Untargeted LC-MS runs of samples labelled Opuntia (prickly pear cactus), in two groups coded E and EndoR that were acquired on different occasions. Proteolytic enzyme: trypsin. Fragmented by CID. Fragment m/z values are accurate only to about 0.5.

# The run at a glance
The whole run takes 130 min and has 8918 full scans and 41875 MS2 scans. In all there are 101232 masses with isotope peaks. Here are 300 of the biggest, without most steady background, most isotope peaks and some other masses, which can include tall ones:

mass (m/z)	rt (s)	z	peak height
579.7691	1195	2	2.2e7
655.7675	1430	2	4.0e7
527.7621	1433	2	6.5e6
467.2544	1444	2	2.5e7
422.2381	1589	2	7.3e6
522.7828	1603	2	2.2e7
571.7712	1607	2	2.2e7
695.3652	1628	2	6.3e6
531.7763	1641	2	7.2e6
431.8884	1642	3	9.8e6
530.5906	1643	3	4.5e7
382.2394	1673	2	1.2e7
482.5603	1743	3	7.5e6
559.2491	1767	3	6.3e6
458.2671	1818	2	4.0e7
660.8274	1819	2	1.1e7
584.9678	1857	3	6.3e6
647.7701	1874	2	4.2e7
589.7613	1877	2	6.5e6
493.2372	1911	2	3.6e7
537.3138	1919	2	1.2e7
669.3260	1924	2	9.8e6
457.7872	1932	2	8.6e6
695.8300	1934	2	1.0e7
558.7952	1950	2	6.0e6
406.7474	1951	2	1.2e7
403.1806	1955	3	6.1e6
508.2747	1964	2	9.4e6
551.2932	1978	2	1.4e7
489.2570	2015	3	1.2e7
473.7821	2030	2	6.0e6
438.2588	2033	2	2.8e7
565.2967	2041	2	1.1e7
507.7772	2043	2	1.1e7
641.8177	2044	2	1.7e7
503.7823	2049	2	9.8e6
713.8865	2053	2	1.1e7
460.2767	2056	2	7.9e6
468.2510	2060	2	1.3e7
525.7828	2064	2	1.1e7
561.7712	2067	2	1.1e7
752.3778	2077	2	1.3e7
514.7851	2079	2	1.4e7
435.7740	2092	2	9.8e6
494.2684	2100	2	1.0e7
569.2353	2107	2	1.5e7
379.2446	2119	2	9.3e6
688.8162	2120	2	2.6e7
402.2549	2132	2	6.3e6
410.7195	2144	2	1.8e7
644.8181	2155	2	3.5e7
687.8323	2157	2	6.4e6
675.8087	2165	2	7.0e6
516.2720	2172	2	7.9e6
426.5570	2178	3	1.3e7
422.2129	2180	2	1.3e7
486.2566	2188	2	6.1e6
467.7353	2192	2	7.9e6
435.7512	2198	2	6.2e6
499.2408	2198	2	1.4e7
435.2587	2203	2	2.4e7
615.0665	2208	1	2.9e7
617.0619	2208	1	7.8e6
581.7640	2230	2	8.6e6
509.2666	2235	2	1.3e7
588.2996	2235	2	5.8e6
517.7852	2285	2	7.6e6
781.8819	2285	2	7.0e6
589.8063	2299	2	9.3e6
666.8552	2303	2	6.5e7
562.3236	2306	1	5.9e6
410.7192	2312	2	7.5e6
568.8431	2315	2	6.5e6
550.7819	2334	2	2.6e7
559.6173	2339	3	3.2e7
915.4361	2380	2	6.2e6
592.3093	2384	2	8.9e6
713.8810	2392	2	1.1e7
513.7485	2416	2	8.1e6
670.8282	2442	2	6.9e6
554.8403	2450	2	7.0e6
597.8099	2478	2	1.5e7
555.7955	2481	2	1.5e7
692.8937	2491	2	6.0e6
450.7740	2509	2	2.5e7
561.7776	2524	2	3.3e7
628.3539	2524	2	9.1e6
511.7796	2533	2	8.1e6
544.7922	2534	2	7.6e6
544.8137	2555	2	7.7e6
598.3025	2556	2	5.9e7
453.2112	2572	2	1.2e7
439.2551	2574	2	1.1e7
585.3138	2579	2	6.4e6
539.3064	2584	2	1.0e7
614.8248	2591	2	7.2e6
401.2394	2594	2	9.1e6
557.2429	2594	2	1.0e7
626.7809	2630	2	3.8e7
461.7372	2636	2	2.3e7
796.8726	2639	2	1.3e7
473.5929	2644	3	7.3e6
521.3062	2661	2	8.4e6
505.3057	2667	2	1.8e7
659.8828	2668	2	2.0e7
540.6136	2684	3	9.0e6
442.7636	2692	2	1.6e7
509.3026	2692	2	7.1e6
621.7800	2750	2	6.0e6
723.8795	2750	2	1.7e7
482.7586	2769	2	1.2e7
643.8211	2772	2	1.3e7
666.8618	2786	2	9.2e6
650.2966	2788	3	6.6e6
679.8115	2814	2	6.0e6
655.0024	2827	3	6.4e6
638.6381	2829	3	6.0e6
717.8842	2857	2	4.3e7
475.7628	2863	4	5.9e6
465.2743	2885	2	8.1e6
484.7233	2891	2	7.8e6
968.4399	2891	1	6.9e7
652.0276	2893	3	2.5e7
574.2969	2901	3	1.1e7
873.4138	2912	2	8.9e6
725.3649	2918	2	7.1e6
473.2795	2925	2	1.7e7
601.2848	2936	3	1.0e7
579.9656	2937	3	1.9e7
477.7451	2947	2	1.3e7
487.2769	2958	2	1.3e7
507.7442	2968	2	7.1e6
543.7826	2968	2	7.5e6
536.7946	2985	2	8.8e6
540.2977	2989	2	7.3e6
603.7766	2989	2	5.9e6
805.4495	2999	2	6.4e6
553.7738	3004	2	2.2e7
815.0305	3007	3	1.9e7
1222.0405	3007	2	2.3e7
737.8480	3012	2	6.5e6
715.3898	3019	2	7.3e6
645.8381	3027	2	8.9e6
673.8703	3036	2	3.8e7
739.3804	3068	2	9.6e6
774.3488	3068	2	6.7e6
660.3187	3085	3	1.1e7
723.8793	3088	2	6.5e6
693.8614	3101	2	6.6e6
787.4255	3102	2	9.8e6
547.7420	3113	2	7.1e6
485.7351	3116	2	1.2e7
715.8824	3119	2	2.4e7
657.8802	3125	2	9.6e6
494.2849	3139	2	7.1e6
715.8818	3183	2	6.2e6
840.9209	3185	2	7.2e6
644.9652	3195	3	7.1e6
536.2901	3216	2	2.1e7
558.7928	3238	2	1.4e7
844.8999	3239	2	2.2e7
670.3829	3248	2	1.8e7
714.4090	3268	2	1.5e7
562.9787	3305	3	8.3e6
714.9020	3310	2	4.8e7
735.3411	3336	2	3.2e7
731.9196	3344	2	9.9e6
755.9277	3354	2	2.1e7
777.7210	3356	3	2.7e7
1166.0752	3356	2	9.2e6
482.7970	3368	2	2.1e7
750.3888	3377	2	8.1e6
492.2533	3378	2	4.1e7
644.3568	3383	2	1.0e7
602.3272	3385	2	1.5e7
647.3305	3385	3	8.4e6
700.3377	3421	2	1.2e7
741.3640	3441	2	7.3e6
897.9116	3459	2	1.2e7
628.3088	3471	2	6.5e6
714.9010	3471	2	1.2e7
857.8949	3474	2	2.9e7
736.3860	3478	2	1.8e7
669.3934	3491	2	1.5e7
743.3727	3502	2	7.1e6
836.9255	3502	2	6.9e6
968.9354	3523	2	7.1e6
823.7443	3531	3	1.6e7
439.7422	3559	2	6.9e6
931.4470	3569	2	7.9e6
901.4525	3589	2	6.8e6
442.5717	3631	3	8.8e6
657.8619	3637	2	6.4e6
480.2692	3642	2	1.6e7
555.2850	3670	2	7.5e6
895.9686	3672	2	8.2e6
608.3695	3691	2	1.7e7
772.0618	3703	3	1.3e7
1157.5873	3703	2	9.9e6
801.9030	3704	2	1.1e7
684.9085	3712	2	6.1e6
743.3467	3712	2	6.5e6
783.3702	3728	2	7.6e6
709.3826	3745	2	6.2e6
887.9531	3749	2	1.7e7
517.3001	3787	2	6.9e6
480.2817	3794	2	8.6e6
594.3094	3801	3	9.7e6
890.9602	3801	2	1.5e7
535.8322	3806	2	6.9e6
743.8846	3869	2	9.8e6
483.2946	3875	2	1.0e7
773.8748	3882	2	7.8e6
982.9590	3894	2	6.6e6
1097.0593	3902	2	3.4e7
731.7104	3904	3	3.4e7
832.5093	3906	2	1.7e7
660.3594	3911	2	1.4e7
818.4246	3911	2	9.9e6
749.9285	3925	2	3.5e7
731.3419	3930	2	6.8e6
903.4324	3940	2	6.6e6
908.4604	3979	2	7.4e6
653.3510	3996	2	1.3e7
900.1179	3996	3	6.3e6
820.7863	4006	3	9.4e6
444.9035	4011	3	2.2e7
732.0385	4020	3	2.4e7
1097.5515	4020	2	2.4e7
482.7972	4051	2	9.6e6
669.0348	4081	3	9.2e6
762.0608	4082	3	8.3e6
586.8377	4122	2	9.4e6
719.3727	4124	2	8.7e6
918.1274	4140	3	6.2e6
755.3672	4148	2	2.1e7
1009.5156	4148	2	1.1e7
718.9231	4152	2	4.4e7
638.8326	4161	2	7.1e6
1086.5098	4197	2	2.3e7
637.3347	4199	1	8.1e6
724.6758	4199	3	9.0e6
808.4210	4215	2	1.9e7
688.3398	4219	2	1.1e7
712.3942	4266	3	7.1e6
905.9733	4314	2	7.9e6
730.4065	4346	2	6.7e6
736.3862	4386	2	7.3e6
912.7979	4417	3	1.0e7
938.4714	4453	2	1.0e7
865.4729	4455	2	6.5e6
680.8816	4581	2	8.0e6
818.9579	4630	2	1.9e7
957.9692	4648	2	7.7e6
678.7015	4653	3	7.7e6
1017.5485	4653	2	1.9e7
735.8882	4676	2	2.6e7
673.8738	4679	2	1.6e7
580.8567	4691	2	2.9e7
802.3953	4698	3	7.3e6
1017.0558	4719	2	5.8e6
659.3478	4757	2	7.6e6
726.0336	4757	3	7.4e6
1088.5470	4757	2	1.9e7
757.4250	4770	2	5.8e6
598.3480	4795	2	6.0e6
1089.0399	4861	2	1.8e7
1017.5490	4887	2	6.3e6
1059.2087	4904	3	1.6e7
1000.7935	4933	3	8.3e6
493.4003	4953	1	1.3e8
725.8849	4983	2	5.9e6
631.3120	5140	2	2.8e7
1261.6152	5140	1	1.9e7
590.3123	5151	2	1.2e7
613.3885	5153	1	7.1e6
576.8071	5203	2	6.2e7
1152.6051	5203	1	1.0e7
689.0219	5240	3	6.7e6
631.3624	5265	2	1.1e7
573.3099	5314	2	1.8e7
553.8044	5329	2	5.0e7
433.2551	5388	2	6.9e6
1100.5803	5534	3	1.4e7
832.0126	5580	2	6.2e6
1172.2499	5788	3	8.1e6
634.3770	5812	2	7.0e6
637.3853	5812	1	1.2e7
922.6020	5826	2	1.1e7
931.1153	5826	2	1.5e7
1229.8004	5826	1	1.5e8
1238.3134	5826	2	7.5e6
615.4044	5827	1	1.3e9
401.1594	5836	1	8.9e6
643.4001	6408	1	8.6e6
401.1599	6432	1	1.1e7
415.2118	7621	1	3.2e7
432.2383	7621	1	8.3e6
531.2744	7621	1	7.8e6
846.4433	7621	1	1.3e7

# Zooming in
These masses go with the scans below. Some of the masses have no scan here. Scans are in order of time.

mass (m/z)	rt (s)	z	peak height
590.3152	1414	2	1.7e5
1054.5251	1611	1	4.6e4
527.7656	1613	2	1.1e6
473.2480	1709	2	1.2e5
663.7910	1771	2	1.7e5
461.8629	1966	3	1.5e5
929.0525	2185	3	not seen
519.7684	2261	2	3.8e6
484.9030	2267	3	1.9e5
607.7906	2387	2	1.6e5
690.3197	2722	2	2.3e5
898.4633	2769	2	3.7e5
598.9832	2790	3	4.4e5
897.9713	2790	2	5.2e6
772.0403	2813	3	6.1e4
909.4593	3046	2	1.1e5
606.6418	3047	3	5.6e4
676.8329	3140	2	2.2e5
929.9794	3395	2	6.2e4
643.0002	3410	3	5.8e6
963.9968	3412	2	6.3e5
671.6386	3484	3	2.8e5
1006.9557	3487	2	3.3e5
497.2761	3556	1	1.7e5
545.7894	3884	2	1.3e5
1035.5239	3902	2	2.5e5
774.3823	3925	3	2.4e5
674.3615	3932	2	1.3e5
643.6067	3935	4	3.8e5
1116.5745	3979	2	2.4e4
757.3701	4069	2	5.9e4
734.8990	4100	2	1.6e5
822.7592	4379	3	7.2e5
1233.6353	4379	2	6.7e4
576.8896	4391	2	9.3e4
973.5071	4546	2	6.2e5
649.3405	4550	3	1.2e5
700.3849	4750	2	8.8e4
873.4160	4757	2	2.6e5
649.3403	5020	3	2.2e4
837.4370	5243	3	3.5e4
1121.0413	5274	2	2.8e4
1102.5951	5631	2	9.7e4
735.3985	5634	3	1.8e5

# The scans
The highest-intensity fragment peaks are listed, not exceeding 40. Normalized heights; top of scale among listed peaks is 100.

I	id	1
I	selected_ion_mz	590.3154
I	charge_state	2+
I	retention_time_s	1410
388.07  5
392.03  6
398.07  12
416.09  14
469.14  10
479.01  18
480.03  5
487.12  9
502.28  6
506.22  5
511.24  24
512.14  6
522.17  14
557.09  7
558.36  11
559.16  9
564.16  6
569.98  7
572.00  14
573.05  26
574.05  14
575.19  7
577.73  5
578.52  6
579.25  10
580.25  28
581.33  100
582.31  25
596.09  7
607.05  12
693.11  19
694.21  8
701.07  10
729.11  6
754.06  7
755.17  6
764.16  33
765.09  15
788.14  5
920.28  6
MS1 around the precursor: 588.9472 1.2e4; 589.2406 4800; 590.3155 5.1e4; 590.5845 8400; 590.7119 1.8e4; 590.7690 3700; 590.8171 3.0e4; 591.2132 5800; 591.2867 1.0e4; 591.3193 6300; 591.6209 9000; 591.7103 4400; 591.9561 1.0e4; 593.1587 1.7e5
Candidates, best first: not identified

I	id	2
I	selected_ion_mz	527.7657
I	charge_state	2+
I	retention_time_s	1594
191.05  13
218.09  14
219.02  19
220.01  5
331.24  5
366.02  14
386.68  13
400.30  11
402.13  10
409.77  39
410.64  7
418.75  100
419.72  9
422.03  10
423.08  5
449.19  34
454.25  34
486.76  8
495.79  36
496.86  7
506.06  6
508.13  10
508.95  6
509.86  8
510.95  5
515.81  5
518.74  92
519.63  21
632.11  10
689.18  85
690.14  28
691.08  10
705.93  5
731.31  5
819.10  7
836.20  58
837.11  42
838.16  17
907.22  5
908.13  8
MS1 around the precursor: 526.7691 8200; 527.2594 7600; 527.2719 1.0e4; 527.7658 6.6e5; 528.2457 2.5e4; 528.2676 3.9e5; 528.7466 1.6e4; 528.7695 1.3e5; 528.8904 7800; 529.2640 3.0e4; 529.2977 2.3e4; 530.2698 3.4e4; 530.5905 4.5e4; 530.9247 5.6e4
Candidates, best first:
1. FAM[Oxidation]GTEAIAK (firm, 99%)
Annotation: a2 = 191.05 | y2 = 218.09 | b2 = 219.02 | y3 = 331.24 | b3 = 366.02 | y4 = 402.13 | y8^2 = 418.75 | y9^2 = 454.25 | b5-H2O = 506.06 | precursor-H2O^2 = 518.74 | y6 = 632.11 | y7 = 689.18 | y7 iso1 = 690.14 | y8 = 836.20 | y9 = 907.22 | b9 = 908.13

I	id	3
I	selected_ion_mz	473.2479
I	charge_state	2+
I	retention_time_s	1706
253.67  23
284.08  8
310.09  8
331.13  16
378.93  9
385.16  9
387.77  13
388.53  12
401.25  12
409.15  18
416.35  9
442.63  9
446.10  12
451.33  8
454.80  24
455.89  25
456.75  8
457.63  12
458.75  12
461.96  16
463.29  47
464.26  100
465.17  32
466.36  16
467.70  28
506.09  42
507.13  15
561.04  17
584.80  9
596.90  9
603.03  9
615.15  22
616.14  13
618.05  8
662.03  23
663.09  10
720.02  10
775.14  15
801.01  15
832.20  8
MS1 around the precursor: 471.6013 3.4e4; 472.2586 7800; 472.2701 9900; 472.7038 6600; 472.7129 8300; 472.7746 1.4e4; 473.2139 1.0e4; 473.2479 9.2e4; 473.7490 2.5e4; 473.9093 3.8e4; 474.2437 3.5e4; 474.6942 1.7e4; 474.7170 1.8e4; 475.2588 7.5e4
Candidates, best first:
1. LGLTDDPSK (firm, 99%)
Annotation: b3 = 284.08 | y3 = 331.13 | b4 = 385.16 | y4 = 446.10 | precursor-H2O^2 = 464.26 | y5 = 561.04 | b6 = 615.15 | y6 = 662.03 | y6 iso1 = 663.09 | y7 = 775.14 | y8 = 832.20

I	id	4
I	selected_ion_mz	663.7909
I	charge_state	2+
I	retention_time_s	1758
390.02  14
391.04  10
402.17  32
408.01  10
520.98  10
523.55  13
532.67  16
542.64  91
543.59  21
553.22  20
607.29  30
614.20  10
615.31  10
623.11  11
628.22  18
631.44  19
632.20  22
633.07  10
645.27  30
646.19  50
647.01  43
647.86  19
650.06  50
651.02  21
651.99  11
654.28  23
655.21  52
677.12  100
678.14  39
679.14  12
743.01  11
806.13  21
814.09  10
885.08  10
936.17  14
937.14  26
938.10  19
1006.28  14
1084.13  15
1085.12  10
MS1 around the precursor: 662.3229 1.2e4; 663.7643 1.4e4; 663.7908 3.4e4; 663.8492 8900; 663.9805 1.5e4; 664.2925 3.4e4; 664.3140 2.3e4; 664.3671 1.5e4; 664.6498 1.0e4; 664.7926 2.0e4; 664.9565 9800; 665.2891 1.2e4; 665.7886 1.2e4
Candidates, best first:
1. LEM[Oxidation]MEPC[Carbamidomethyl]SSVK (good, 95%)
Annotation: b3 = 390.02 | b4 = 520.98 | y9^2 = 542.64 | y10^2 = 607.29 | b5 = 650.06 | b5 iso1 = 651.02 | y6 = 677.12 | y6 iso1 = 678.14 | y7 = 806.13 | y8 = 937.14 | y8 iso1 = 938.10 | y9 = 1084.13 | y9 iso1 = 1085.12

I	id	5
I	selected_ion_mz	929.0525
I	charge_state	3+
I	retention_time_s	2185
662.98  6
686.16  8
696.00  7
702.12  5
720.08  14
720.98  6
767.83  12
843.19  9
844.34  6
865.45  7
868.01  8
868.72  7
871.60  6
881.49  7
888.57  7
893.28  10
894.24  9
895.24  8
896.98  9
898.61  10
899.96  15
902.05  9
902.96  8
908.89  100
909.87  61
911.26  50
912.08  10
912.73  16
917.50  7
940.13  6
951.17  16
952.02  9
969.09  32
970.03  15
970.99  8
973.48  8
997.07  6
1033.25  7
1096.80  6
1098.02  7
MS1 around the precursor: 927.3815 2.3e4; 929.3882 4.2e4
Candidates, best first:
1. SETGGYGSTEPGQYGSETGGYGSTEGNR (good, 90%)
Annotation: y7 = 720.08 | y7 iso1 = 720.98 | y15^2 = 767.83 | y8-H2O = 865.45 | y18^2 = 908.89 | b10 = 969.09 | b10 iso1 = 970.03 | y19^2 = 973.48

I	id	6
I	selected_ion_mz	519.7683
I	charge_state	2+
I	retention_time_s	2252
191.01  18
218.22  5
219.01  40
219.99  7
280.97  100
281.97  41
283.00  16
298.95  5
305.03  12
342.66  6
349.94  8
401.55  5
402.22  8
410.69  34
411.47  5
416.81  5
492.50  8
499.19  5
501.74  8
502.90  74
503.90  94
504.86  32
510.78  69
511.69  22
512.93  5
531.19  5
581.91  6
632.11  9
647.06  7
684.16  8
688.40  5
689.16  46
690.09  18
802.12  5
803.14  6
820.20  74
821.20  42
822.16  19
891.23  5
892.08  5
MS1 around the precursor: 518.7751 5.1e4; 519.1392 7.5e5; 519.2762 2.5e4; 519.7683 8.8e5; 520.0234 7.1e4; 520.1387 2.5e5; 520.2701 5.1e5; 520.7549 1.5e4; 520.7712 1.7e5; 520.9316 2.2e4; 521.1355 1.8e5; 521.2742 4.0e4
Relative to scan 2, the neutral mass is about 15.99 Da lighter. Shared peaks include that scan's b2, y4, y6 and y7. Moved by the same mass, divided by the ion's charge: scan 2's b3 to 349.94, y8 to 820.20, y8^2 to 410.69, y9 to 891.23.
Candidates, best first:
1. FAMGTEAIAK (firm, 99%)
Annotation: a2 = 191.01 | b2 = 219.01 | b3 = 349.94 | y8-H2O^2 = 401.55 | y4 = 402.22 | y8^2 = 410.69 | precursor-H2O^2 = 510.78 | y5 = 531.19 | y6 = 632.11 | y7 = 689.16 | y8-H2O = 802.12 | y8 = 820.20 | y9 = 891.23

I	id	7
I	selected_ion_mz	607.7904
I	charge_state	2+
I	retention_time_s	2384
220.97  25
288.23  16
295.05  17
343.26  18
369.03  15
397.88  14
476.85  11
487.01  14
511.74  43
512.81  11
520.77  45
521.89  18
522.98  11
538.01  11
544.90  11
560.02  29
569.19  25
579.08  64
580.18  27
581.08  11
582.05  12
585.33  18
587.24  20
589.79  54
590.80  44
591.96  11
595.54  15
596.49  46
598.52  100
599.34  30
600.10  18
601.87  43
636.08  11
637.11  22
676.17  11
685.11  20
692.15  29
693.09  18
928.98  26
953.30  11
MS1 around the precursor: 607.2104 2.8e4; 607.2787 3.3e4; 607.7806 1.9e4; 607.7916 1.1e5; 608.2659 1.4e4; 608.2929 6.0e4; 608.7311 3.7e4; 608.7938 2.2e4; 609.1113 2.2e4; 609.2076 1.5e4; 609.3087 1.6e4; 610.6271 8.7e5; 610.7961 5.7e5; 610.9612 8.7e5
Candidates, best first:
1. SSSGGFLGDM[Oxidation]IK (good, 90%)
Annotation: y10-H2O^2 = 511.74 | y10^2 = 520.77 | y5 = 579.08 | y5 iso1 = 580.18 | precursor-H2O^2 = 598.52 | b7 = 636.08 | y6 = 692.15 | y9 = 953.30

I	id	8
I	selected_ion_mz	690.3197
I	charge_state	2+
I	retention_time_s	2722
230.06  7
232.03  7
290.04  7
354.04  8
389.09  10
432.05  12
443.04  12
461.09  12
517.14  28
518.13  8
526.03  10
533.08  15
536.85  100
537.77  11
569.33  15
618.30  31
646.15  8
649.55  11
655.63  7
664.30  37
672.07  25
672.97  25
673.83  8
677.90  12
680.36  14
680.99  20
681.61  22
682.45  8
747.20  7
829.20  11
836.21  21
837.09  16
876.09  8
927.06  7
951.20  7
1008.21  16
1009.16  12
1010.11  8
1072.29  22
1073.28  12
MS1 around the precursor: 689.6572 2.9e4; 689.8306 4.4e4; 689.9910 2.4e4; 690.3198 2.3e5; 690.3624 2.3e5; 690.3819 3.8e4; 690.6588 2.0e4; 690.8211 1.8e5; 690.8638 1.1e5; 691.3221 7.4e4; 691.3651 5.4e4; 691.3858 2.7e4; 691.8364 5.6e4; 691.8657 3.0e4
Candidates, best first:
1. ELEGDGDFGALEK (firm, 99%)
Annotation: b3-H2O = 354.04 | y3 = 389.09 | y4-NH3 = 443.04 | y5 = 517.14 | y5 iso1 = 518.13 | b5-H2O = 526.03 | y11^2 = 569.33 | y6-H2O = 646.15 | y6 = 664.30 | precursor-H2O^2 = 680.99 | y8 = 836.21 | y9 = 951.20 | y10 = 1008.21 | y10 iso1 = 1009.16

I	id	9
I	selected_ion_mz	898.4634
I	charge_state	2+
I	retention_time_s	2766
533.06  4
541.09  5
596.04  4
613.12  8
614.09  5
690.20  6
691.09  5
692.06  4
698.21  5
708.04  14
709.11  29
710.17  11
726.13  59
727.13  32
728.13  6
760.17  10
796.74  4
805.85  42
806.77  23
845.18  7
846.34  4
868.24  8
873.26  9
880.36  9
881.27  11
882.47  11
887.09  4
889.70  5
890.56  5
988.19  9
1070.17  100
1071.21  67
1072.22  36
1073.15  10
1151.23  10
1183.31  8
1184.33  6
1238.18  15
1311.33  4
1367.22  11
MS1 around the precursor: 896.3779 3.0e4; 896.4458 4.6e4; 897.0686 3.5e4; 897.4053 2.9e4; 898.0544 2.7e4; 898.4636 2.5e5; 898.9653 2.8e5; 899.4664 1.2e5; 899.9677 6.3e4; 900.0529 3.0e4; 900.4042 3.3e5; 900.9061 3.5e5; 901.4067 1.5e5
Candidates, best first:
1. ANPTTGAIPQNELN[Deamidated]NLK (speculative, 25%)
2. ANPTTGAIPQNELNN[Deamidated]LK (speculative, 25%)
3. ANPTTGAIPQN[Deamidated]ELNNLK (speculative, 20%)
Same sequence; the site is what is uncertain.
Annotation (top candidate): b7-NH3 = 596.04 | b7 = 613.12 | b8-H2O = 708.04 | b8-NH3 = 709.11 | b8-NH3 iso1 = 710.17 | b8 = 726.13 | b8 iso1 = 727.13 | y15-H2O^2 = 796.74 | y15^2 = 805.85 | y7 = 845.18 | y7 iso1 = 846.34 | y9 = 1070.17 | y9 iso1 = 1071.21 | y10 = 1183.31 | y10 iso1 = 1184.33

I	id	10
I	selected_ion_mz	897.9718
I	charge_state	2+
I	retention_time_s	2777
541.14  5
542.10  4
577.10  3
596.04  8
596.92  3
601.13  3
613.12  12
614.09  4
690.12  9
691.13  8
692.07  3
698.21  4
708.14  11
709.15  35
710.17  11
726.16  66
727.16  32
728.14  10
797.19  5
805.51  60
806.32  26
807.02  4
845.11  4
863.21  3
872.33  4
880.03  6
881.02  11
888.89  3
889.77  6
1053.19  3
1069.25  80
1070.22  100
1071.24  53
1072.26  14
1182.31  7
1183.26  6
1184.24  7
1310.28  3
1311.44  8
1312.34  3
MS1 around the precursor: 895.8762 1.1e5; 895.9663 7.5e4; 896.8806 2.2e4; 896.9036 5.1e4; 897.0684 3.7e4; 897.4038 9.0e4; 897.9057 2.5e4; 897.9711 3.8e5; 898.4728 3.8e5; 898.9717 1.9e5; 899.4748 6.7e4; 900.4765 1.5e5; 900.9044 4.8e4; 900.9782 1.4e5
Candidates, best first:
1. ANPTTGAIPQNELNNLK (good, 90%)
Annotation: b7-NH3 = 596.04 | b7-NH3 iso1 = 596.92 | y5 = 601.13 | b7 = 613.12 | b7 iso1 = 614.09 | a8 = 698.21 | b8-H2O = 708.14 | b8-NH3 = 709.15 | b8-NH3 iso1 = 710.17 | b8 = 726.16 | b8 iso1 = 727.16 | y15^2 = 805.51 | precursor-H2O^2 = 888.89 | y9 = 1069.25 | y10 = 1182.31 | y10 iso1 = 1183.26

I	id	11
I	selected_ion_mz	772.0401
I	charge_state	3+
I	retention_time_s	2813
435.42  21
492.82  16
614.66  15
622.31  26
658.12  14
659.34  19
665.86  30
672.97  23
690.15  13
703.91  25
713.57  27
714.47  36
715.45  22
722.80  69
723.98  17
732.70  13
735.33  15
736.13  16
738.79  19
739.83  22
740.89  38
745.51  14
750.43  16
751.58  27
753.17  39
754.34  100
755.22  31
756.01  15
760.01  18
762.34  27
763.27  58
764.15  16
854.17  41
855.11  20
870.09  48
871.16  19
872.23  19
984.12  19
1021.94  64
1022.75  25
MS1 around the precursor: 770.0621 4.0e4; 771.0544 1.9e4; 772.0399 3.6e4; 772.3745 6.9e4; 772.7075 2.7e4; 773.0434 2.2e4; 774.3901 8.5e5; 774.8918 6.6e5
Candidates, best first:
1. SRPSLYPDVDLSNPDSNANPR (good, 90%)
Annotation: y9^2 = 492.82 | b11^2 = 622.31 | b12^2 = 665.86 | b13^2 = 722.80 | b19^2 = 1021.94

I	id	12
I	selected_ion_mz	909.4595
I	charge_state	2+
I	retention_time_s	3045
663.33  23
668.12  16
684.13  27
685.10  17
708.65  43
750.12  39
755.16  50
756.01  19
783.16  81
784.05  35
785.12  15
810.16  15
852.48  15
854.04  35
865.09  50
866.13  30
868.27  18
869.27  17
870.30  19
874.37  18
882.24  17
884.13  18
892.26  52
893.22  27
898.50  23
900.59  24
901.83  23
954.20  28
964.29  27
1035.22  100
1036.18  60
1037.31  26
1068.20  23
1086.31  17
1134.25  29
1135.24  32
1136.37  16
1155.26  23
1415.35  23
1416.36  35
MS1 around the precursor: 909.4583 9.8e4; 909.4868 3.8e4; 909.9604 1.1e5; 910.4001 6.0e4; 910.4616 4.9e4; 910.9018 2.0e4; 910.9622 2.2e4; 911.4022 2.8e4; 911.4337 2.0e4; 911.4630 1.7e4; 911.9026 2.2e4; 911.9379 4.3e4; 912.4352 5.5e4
Candidates, best first:
1. LC[Carbamidomethyl]EPALVAVDSPQYQK (firm, 99%)
Annotation: y5 = 663.33 | b6 = 684.13 | y13^2 = 708.65 | y6 = 750.12 | a7 = 755.16 | b7 = 783.16 | b7 iso1 = 784.05 | b8 = 854.04 | y7 = 865.09 | y7 iso1 = 866.13 | y8 = 964.29 | y9 = 1035.22 | y9 iso1 = 1036.18 | b10 = 1068.20 | y10 = 1134.25 | b11 = 1155.26 | y13 = 1415.35

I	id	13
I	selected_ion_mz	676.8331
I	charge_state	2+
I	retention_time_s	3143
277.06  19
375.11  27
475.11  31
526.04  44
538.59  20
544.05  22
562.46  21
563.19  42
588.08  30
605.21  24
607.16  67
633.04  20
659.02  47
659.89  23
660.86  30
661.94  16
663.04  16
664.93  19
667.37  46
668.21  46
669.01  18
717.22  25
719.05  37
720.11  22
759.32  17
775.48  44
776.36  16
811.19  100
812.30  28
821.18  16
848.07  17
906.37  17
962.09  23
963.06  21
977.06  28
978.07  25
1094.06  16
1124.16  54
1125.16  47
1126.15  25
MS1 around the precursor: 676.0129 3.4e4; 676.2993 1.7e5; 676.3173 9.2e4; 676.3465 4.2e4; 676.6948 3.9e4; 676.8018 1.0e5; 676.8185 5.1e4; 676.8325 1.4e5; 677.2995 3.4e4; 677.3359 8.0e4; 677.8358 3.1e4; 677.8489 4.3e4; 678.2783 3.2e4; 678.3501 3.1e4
Candidates, best first:
1. IDYDEEIGSALK (good, 90%)
Annotation: y5 = 475.11 | y10^2 = 563.19 | y6 = 588.08 | precursor-H2O^2 = 667.37 | y7 = 717.22 | y10 = 1124.16 | y10 iso1 = 1125.16

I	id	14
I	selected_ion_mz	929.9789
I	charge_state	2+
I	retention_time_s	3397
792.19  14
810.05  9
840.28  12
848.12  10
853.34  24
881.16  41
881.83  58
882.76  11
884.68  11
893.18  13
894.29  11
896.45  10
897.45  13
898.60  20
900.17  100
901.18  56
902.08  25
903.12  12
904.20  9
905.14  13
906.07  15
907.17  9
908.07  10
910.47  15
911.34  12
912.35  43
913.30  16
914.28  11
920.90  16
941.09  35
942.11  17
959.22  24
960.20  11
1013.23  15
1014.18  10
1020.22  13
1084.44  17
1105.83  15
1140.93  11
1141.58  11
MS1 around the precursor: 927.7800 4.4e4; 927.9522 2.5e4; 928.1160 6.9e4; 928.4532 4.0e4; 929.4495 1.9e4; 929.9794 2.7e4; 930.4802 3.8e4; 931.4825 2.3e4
Candidates, best first:
1. EASIADTSALPQLSGVGSR (tentative, 60%)
Annotation: y9 = 900.17 | y9 iso1 = 901.18 | precursor-H2O^2 = 920.90 | b10 = 959.22 | b10 iso1 = 960.20 | y10 = 1013.23 | y10 iso1 = 1014.18 | y11 = 1084.44

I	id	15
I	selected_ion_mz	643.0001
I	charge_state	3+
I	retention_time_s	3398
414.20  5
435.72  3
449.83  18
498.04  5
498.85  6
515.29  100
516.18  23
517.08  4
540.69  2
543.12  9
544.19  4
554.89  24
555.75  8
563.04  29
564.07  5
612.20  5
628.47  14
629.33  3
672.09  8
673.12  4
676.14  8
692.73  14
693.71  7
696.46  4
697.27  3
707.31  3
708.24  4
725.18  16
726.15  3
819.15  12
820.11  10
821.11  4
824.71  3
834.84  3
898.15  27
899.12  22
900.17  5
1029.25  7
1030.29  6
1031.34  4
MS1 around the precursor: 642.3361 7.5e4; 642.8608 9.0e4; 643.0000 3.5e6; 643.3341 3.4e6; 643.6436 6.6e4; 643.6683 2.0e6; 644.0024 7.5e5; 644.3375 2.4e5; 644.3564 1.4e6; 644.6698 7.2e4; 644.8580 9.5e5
Candidates, best first:
1. DYKEPPPAPLFEPGELK (firm, 99%)
Annotation: b8^2 = 449.83 | b9^2 = 498.04 | y9^2 = 515.29 | y5 = 543.12 | y5 iso1 = 544.19 | b10^2 = 554.89 | b11^2 = 628.47 | y6 = 672.09 | y6 iso1 = 673.12 | b12^2 = 692.73 | y7 = 819.15 | y15^2 = 824.71 | b8 = 898.15 | y9 = 1029.25

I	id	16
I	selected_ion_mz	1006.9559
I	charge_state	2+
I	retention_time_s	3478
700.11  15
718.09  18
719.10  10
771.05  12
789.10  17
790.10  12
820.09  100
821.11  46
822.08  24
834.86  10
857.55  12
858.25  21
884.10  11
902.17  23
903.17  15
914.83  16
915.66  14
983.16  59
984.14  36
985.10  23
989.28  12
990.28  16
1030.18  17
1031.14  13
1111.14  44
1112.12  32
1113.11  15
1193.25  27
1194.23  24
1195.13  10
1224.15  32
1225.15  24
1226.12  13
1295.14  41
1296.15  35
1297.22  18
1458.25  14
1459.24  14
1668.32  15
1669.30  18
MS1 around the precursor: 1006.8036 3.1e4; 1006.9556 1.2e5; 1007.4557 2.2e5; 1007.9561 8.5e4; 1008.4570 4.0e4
Candidates, best first:
1. PSC[Carbamidomethyl]PLYAIQYPC[Carbamidomethyl]EVC[Carbamidomethyl]R (firm, 99%)
Annotation: b6-H2O = 700.11 | b6 = 718.09 | b6 iso1 = 719.10 | b7-H2O = 771.05 | b7 = 789.10 | y6 = 820.09 | y6 iso1 = 821.11 | y13^2 = 834.86 | b8-H2O = 884.10 | b8 = 902.17 | b8 iso1 = 903.17 | y14^2 = 914.83 | y7 = 983.16 | y7 iso1 = 984.14 | b9 = 1030.18 | b9 iso1 = 1031.14 | y8 = 1111.14 | y8 iso1 = 1112.12 | b10 = 1193.25 | b10 iso1 = 1194.23 | y9 = 1224.15 | y9 iso1 = 1225.15 | y10 = 1295.14 | y10 iso1 = 1296.15 | y11 = 1458.25 | y11 iso1 = 1459.24

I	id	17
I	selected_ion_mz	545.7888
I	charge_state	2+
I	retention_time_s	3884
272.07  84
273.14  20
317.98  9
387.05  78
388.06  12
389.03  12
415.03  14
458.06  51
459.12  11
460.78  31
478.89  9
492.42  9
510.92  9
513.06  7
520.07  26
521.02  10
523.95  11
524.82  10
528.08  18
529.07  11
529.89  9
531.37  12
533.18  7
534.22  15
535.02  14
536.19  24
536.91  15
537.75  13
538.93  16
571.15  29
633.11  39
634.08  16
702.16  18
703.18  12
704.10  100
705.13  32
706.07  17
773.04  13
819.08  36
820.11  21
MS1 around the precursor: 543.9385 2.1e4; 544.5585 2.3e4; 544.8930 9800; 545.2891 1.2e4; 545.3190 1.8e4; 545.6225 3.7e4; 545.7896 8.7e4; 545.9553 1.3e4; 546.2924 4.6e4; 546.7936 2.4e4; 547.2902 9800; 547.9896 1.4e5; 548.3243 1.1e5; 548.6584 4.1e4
Candidates, best first:
1. GIFAMLADPR (firm, 99%)
Annotation: y2 = 272.07 | b3 = 317.98 | y3 = 387.05 | y3 iso1 = 388.06 | b4 = 389.03 | y4 = 458.06 | y4 iso1 = 459.12 | y8^2 = 460.78 | b5 = 520.07 | b5 iso1 = 521.02 | y5 = 571.15 | b6 = 633.11 | b6 iso1 = 634.08 | y6 = 702.16 | b7 = 704.10 | b7 iso1 = 705.13 | b8 = 819.08 | b8 iso1 = 820.11

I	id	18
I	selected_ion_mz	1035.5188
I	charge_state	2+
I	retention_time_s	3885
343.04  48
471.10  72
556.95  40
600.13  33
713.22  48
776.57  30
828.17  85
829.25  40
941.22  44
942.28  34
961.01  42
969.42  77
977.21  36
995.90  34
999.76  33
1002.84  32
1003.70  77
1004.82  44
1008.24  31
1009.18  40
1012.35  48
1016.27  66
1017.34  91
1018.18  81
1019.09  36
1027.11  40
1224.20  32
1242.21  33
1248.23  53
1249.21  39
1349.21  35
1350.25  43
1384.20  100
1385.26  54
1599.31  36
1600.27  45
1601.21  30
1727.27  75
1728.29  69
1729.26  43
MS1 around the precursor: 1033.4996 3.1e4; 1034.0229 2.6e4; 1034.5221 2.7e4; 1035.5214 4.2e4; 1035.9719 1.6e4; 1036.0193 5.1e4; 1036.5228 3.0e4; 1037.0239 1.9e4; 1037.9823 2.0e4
Candidates, best first:
1. VEELSYTGSYLDIEKPIN (firm, 99%)
Annotation: y3 = 343.04 | y4 or b4 = 471.10 | y5 = 600.13 | y6 = 713.22 | y7 = 828.17 | y7 iso1 = 829.25 | y8 = 941.22 | b17^2 = 969.42 | y11 = 1248.23 | y11 iso1 = 1249.21

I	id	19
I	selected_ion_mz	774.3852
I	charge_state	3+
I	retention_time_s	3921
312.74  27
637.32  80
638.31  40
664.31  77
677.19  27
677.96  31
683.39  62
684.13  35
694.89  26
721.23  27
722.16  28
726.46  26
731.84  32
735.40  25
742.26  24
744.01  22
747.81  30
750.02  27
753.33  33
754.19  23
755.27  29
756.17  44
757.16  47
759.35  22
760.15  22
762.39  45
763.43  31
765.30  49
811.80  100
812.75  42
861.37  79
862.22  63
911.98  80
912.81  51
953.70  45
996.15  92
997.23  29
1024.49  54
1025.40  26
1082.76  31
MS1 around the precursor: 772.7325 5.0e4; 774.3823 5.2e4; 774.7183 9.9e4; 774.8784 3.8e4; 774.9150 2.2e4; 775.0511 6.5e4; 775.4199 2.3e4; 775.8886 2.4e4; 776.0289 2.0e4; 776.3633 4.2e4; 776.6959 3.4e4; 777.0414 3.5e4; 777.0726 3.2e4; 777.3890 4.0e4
Candidates, best first:
1. TGDGPATVC[Carbamidomethyl]LSGFTAFDVPRPR (good, 90%)
Annotation: y5^2 = 312.74 | y13^2 = 731.84 | y14^2 = 811.80 | y15^2 = 861.37 | y16^2 = 911.98 | y18^2 = 996.15 | y19^2 = 1024.49

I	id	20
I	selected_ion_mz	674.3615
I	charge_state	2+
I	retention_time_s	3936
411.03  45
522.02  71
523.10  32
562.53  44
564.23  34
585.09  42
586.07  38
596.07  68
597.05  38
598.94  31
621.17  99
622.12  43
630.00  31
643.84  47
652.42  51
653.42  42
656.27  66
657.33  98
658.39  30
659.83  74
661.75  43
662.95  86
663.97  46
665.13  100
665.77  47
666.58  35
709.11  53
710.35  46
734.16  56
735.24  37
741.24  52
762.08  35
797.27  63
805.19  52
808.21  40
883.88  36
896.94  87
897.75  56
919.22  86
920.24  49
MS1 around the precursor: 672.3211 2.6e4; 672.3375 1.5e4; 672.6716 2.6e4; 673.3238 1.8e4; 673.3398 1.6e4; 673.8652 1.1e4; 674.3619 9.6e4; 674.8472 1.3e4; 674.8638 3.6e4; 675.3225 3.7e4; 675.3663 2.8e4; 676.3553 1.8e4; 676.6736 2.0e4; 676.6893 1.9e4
Candidates, best first:
1. EEAVNAIVEFVK (good, 90%)
Annotation: y4 = 522.02 | y4 iso1 = 523.10 | y5 = 621.17 | y5 iso1 = 622.12 | precursor-H2O^2 = 665.13 | y6 = 734.16 | y7 = 805.19 | y8 = 919.22 | y8 iso1 = 920.24

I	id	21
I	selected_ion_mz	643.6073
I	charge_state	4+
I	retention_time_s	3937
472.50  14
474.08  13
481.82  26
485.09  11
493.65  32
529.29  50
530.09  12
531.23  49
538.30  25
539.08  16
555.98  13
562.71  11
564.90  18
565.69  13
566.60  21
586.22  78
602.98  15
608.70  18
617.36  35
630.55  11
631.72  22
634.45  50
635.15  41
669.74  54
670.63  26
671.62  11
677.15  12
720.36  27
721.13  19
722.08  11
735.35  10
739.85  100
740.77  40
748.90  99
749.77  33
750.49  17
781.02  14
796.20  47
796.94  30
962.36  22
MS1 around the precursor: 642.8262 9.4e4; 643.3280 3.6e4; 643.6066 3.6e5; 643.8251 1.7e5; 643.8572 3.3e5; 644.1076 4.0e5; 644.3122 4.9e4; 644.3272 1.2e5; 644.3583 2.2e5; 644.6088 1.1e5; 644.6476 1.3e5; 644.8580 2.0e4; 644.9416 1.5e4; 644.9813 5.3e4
Candidates, best first: none found

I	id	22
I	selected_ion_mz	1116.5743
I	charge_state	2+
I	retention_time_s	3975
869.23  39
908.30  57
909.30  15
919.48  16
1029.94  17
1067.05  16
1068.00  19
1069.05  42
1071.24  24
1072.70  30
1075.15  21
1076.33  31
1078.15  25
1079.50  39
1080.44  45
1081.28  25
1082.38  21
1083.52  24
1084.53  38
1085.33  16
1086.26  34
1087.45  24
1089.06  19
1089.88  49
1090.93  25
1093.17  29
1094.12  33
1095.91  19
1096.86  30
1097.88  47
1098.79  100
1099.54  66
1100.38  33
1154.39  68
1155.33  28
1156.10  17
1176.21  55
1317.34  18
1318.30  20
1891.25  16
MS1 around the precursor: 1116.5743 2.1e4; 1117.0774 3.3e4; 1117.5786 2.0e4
Candidates, best first:
1. SGTLTVDLQYADVSELQAPPK (fair, 65%)
2. RANC[Carbamidomethyl]NLASM[Oxidation]GVQRSKPTTPK (speculative, 5%)
More than one sequence is compatible with the scan.
Annotation (top candidate): y8 = 869.23 | b10 = 1078.15 | y10 = 1083.52 | y11 = 1154.39 | y11 iso1 = 1155.33 | y12 = 1317.34

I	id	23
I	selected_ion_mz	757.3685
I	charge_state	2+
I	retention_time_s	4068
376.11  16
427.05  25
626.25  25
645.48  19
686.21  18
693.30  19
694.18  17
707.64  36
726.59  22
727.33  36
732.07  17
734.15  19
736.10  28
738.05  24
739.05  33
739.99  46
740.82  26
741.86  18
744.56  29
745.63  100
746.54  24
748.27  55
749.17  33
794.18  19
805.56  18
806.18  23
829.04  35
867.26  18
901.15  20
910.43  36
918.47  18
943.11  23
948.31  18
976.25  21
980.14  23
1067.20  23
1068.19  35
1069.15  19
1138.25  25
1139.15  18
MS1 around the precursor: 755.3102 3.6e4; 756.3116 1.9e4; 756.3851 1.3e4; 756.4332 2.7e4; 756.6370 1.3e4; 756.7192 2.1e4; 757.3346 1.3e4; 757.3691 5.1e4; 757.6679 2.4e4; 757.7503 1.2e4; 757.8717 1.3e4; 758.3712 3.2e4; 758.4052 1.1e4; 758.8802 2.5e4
Candidates, best first:
1. VYIASWDEFVER (firm, 98%)
Annotation: b3 = 376.11 | y10^2 = 626.25 | y11^2 = 707.64 | precursor-H2O^2 = 748.27 | y6 = 794.18 | y7 = 980.14 | y8 = 1067.20 | y9 = 1138.25 | y9 iso1 = 1139.15

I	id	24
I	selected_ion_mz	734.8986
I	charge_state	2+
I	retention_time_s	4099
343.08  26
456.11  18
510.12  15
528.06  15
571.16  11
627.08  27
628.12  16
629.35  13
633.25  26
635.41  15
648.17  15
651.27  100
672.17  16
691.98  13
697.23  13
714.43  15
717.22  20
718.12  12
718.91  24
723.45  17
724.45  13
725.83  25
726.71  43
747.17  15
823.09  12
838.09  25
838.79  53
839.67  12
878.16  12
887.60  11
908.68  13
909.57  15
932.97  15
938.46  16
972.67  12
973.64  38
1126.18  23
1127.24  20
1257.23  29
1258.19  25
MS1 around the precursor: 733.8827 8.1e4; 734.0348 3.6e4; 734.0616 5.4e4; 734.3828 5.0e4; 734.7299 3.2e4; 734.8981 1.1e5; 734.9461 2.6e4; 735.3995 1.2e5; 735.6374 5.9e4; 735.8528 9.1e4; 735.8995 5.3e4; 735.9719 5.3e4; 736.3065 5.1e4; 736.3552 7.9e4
Candidates, best first:
1. [Acetyl]-AEEGVVLGTDLPVK (good, 90%)
Annotation: y3 = 343.08 | y4 = 456.11 | b5-H2O = 510.12 | b5 = 528.06 | y5 = 571.16 | b6 = 627.08 | y6 = 672.17 | precursor-H2O^2 = 725.83 | precursor-NH3^2 = 726.71

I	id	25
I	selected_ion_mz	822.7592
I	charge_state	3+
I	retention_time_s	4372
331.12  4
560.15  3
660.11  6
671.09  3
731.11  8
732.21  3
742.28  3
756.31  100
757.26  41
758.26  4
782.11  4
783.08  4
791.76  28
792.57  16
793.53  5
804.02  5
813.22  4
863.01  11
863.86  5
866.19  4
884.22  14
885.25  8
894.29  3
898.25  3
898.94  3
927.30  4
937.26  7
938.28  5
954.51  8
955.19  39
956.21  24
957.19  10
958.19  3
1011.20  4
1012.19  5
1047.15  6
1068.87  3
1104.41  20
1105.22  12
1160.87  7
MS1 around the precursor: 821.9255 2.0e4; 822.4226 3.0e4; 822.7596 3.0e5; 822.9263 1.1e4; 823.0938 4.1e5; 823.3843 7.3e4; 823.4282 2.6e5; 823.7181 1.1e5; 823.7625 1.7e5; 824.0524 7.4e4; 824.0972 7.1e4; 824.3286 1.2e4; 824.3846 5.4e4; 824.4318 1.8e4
Candidates, best first:
1. ETIVEVAAAAPPSEAEAVAEEAALK (good, 90%)
Annotation: y3 = 331.12 | y6 = 660.11 | b6 = 671.09 | y7 = 731.11 | y7 iso1 = 732.21 | b7 = 742.28 | y15^2 = 756.31 | y16^2 = 791.76 | y18^2 = 863.01 | b9-H2O = 866.19 | b9 = 884.22 | b9 iso1 = 885.25 | y19^2 = 898.25 | a10 = 927.30 | b10-H2O = 937.26 | b10-H2O iso1 = 938.28 | b10 = 955.19 | b10 iso1 = 956.21 | b23^2 = 1104.41

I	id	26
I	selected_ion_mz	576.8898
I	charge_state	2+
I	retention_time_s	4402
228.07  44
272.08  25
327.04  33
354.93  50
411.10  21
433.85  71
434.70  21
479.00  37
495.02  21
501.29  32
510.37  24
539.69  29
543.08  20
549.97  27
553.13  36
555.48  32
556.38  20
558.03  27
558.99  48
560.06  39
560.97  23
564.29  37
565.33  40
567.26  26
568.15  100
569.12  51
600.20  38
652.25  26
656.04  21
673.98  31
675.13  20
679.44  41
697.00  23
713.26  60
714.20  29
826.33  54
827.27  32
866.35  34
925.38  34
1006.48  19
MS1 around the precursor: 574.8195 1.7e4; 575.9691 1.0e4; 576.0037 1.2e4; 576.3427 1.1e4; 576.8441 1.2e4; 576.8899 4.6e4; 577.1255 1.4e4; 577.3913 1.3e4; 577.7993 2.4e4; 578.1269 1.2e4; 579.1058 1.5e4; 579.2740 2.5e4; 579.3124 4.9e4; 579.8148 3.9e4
Candidates, best first:
1. LNVILVQILK (firm, 99%)
Annotation: b2 = 228.07 | b3 = 327.04 | y4 = 501.29 | b5 = 553.13 | y5 = 600.20 | b6 = 652.25 | y6 = 713.26 | y6 iso1 = 714.20 | y7 = 826.33 | y7 iso1 = 827.27 | y8 = 925.38 | b9 = 1006.48

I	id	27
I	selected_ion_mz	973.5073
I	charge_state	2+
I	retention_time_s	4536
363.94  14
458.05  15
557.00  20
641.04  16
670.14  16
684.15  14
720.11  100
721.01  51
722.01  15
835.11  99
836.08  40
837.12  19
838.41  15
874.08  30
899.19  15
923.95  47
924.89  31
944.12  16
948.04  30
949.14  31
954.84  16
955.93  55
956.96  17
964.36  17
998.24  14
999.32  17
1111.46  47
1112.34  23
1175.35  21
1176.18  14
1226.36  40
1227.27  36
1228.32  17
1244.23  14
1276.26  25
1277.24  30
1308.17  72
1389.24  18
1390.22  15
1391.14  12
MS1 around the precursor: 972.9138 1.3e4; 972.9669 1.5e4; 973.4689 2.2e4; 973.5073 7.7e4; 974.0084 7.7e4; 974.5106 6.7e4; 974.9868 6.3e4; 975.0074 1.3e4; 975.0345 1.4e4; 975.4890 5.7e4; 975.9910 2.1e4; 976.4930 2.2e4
Candidates, best first:
1. VPGFGVITNIIN[Deamidated]GGIEC[Carbamidomethyl]GK (good, 95%)
Annotation: y3 = 363.94 | b5 = 458.05 | b6 = 557.00 | b7 = 670.14 | y7 = 720.11 | y7 iso1 = 721.01 | y8 = 835.11 | y8 iso1 = 836.08 | y18^2 = 923.95 | y9 = 948.04 | precursor-H2O^2 = 964.36 | b10 = 998.24 | b11 = 1111.46 | b11 iso1 = 1112.34 | y11 = 1175.35 | y11 iso1 = 1176.18 | b12 = 1226.36 | b12 iso1 = 1227.27 | y12 = 1276.26 | y13 = 1389.24 | y13 iso1 = 1390.22

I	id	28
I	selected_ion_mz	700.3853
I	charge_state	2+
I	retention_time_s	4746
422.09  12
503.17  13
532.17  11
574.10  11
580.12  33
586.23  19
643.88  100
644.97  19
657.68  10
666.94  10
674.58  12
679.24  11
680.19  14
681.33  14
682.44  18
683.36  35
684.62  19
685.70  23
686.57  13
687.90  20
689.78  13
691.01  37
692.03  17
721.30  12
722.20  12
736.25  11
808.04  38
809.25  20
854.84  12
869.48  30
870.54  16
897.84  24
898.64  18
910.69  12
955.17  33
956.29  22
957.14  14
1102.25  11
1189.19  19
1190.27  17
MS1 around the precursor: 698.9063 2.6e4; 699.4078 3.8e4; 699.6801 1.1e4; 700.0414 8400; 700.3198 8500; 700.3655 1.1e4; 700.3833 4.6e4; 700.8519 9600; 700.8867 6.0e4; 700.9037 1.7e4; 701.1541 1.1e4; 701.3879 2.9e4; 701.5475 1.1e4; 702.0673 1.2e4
Candidates, best first:
1. LPSFFSSVLFQK (firm, 99%)
Annotation: y3 = 422.09 | b5-H2O = 574.10 | y11^2 = 643.88 | precursor-H2O^2 = 691.01 | y6 = 721.30 | y7 = 808.04 | y8 = 955.17 | y8 iso1 = 956.29 | y9 = 1102.25 | y10 = 1189.19 | y10 iso1 = 1190.27

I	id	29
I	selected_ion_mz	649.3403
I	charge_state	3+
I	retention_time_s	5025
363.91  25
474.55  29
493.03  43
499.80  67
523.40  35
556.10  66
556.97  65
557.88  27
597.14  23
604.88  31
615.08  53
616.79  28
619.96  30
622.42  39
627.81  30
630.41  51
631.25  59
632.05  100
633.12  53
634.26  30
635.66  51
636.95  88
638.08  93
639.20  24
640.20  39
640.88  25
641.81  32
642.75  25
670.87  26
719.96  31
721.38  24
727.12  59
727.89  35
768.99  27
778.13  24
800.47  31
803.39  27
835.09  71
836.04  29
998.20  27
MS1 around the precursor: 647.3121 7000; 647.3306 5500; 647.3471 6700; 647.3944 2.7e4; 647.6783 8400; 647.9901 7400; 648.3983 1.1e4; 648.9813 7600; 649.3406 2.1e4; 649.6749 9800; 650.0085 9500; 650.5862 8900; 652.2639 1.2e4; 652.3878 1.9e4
Same neutral mass as scan 27, at another charge, but 8 min later. Recurring here: that scan's b10, y3, y7 and y8.
Candidates, best first:
1. VPGFGVITNIIN[Deamidated]GGIEC[Carbamidomethyl]GK (fair, 70%)
Annotation: y3 = 363.91 | y9^2 = 474.55 | y4 = 493.03 | b10^2 = 499.80 | b11^2 = 556.10 | b14^2 = 670.87 | y7 = 719.96 | b15^2 = 727.12 | y8 = 835.09 | y8 iso1 = 836.04 | b10 = 998.20

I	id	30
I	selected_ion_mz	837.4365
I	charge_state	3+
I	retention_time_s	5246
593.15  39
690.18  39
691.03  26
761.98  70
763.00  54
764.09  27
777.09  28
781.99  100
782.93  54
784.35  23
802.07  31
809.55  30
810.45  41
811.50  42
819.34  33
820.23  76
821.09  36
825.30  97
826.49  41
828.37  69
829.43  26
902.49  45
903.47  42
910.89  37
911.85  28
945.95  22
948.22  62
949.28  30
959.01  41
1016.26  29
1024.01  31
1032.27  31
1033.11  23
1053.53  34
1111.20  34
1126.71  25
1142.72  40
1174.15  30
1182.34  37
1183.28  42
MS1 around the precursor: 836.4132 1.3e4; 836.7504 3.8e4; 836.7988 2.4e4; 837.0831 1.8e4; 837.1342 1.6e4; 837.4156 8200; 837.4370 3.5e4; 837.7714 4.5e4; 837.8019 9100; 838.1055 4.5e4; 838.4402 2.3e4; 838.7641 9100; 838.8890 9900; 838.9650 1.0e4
Candidates, best first:
1. YGNIEISPAAGVLNYGQGLFEGLK (good, 90%)
Annotation: y5 = 593.15 | b6 = 690.18 | b7 = 777.09 | b15^2 = 781.99 | b16^2 = 810.45 | y16^2 = 819.34 | y18^2 = 910.89 | y9 = 948.22 | y9 iso1 = 949.28 | b10 = 1016.26 | y20^2 = 1032.27 | y10 = 1111.20 | y23^2 = 1174.15 | b23^2 = 1182.34

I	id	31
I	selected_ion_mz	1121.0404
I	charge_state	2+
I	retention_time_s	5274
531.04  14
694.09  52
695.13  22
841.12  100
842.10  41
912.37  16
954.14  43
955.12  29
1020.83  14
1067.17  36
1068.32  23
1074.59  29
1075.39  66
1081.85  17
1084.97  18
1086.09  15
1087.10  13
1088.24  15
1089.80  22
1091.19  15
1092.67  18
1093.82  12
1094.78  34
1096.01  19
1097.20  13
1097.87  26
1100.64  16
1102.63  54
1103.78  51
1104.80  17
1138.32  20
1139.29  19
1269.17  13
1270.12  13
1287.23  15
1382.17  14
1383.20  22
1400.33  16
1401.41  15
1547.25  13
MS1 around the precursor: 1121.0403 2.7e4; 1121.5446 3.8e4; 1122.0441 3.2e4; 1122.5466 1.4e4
Candidates, best first:
1. SITGEWNEWALLFYNQNR (good, 85%)
Annotation: y4 = 531.04 | y5 = 694.09 | y5 iso1 = 695.13 | y6 = 841.12 | y6 iso1 = 842.10 | y7 = 954.14 | y7 iso1 = 955.12 | y16^2 = 1020.83 | y8 = 1067.17 | y8 iso1 = 1068.32 | y9 = 1138.32 | b11 = 1287.23 | b12 = 1400.33 | b12 iso1 = 1401.41

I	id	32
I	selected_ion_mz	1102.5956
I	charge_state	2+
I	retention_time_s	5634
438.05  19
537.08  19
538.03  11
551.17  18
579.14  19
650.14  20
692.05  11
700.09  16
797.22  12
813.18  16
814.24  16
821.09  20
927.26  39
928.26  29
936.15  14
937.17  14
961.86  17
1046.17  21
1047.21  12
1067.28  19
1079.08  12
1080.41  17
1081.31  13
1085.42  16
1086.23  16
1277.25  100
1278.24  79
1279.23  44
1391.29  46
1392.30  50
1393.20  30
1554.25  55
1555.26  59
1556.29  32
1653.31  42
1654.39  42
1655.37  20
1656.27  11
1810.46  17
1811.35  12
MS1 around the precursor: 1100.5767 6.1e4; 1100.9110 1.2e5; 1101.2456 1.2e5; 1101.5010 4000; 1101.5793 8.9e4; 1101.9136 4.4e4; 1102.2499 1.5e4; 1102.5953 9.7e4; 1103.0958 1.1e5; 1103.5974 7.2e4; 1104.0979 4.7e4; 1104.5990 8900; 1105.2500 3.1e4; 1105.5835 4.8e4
Candidates, best first:
1. IPAIGVVYNPIMDELFTGVR (firm, 99%)
Annotation: b6 = 551.17 | y5 = 579.14 | b7 = 650.14 | y6 = 692.05 | b8 = 813.18 | y7 = 821.09 | b9 = 927.26 | b9 iso1 = 928.26 | y8 = 936.15 | y17^2 = 961.86 | y19^2 = 1046.17 | y9 = 1067.28 | y11 = 1277.25 | y11 iso1 = 1278.24 | y12 = 1391.29 | y12 iso1 = 1392.30

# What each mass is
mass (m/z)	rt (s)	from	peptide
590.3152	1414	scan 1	unassigned
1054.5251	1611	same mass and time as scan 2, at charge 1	FAM[Oxidation]GTEAIAK
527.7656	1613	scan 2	FAM[Oxidation]GTEAIAK
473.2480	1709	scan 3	LGLTDDPSK
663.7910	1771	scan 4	LEM[Oxidation]MEPC[Carbamidomethyl]SSVK
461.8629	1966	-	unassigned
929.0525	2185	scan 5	SETGGYGSTEPGQYGSETGGYGSTEGNR
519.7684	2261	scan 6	FAMGTEAIAK
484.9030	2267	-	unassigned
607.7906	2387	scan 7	SSSGGFLGDM[Oxidation]IK
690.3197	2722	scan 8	ELEGDGDFGALEK
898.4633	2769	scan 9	ANPTTGAIPQNELN[Deamidated]NLK (only a guess)
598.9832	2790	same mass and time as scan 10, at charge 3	ANPTTGAIPQNELNNLK
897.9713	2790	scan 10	ANPTTGAIPQNELNNLK
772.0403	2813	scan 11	SRPSLYPDVDLSNPDSNANPR
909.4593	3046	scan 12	LC[Carbamidomethyl]EPALVAVDSPQYQK
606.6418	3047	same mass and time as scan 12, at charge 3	LC[Carbamidomethyl]EPALVAVDSPQYQK
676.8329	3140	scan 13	IDYDEEIGSALK
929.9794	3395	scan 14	EASIADTSALPQLSGVGSR (uncertain)
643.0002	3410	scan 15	DYKEPPPAPLFEPGELK
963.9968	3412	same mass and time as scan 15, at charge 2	DYKEPPPAPLFEPGELK
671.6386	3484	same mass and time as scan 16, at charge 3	PSC[Carbamidomethyl]PLYAIQYPC[Carbamidomethyl]EVC[Carbamidomethyl]R
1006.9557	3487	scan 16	PSC[Carbamidomethyl]PLYAIQYPC[Carbamidomethyl]EVC[Carbamidomethyl]R
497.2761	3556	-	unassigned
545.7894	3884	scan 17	GIFAMLADPR
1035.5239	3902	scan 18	VEELSYTGSYLDIEKPIN
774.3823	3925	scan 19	TGDGPATVC[Carbamidomethyl]LSGFTAFDVPRPR
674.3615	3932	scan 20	EEAVNAIVEFVK
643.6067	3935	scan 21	unassigned
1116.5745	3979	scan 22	SGTLTVDLQYADVSELQAPPK (uncertain)
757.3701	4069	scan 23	VYIASWDEFVER
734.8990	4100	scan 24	[Acetyl]-AEEGVVLGTDLPVK
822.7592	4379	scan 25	ETIVEVAAAAPPSEAEAVAEEAALK
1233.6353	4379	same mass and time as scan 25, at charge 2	ETIVEVAAAAPPSEAEAVAEEAALK
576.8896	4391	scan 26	LNVILVQILK
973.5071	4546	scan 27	VPGFGVITNIIN[Deamidated]GGIEC[Carbamidomethyl]GK
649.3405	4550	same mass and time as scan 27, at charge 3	VPGFGVITNIIN[Deamidated]GGIEC[Carbamidomethyl]GK
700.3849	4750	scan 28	LPSFFSSVLFQK
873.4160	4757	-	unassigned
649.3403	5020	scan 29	VPGFGVITNIIN[Deamidated]GGIEC[Carbamidomethyl]GK (uncertain)
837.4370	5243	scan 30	YGNIEISPAAGVLNYGQGLFEGLK
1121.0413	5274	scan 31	SITGEWNEWALLFYNQNR
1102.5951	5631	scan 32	IPAIGVVYNPIMDELFTGVR
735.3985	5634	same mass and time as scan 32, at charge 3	IPAIGVVYNPIMDELFTGVR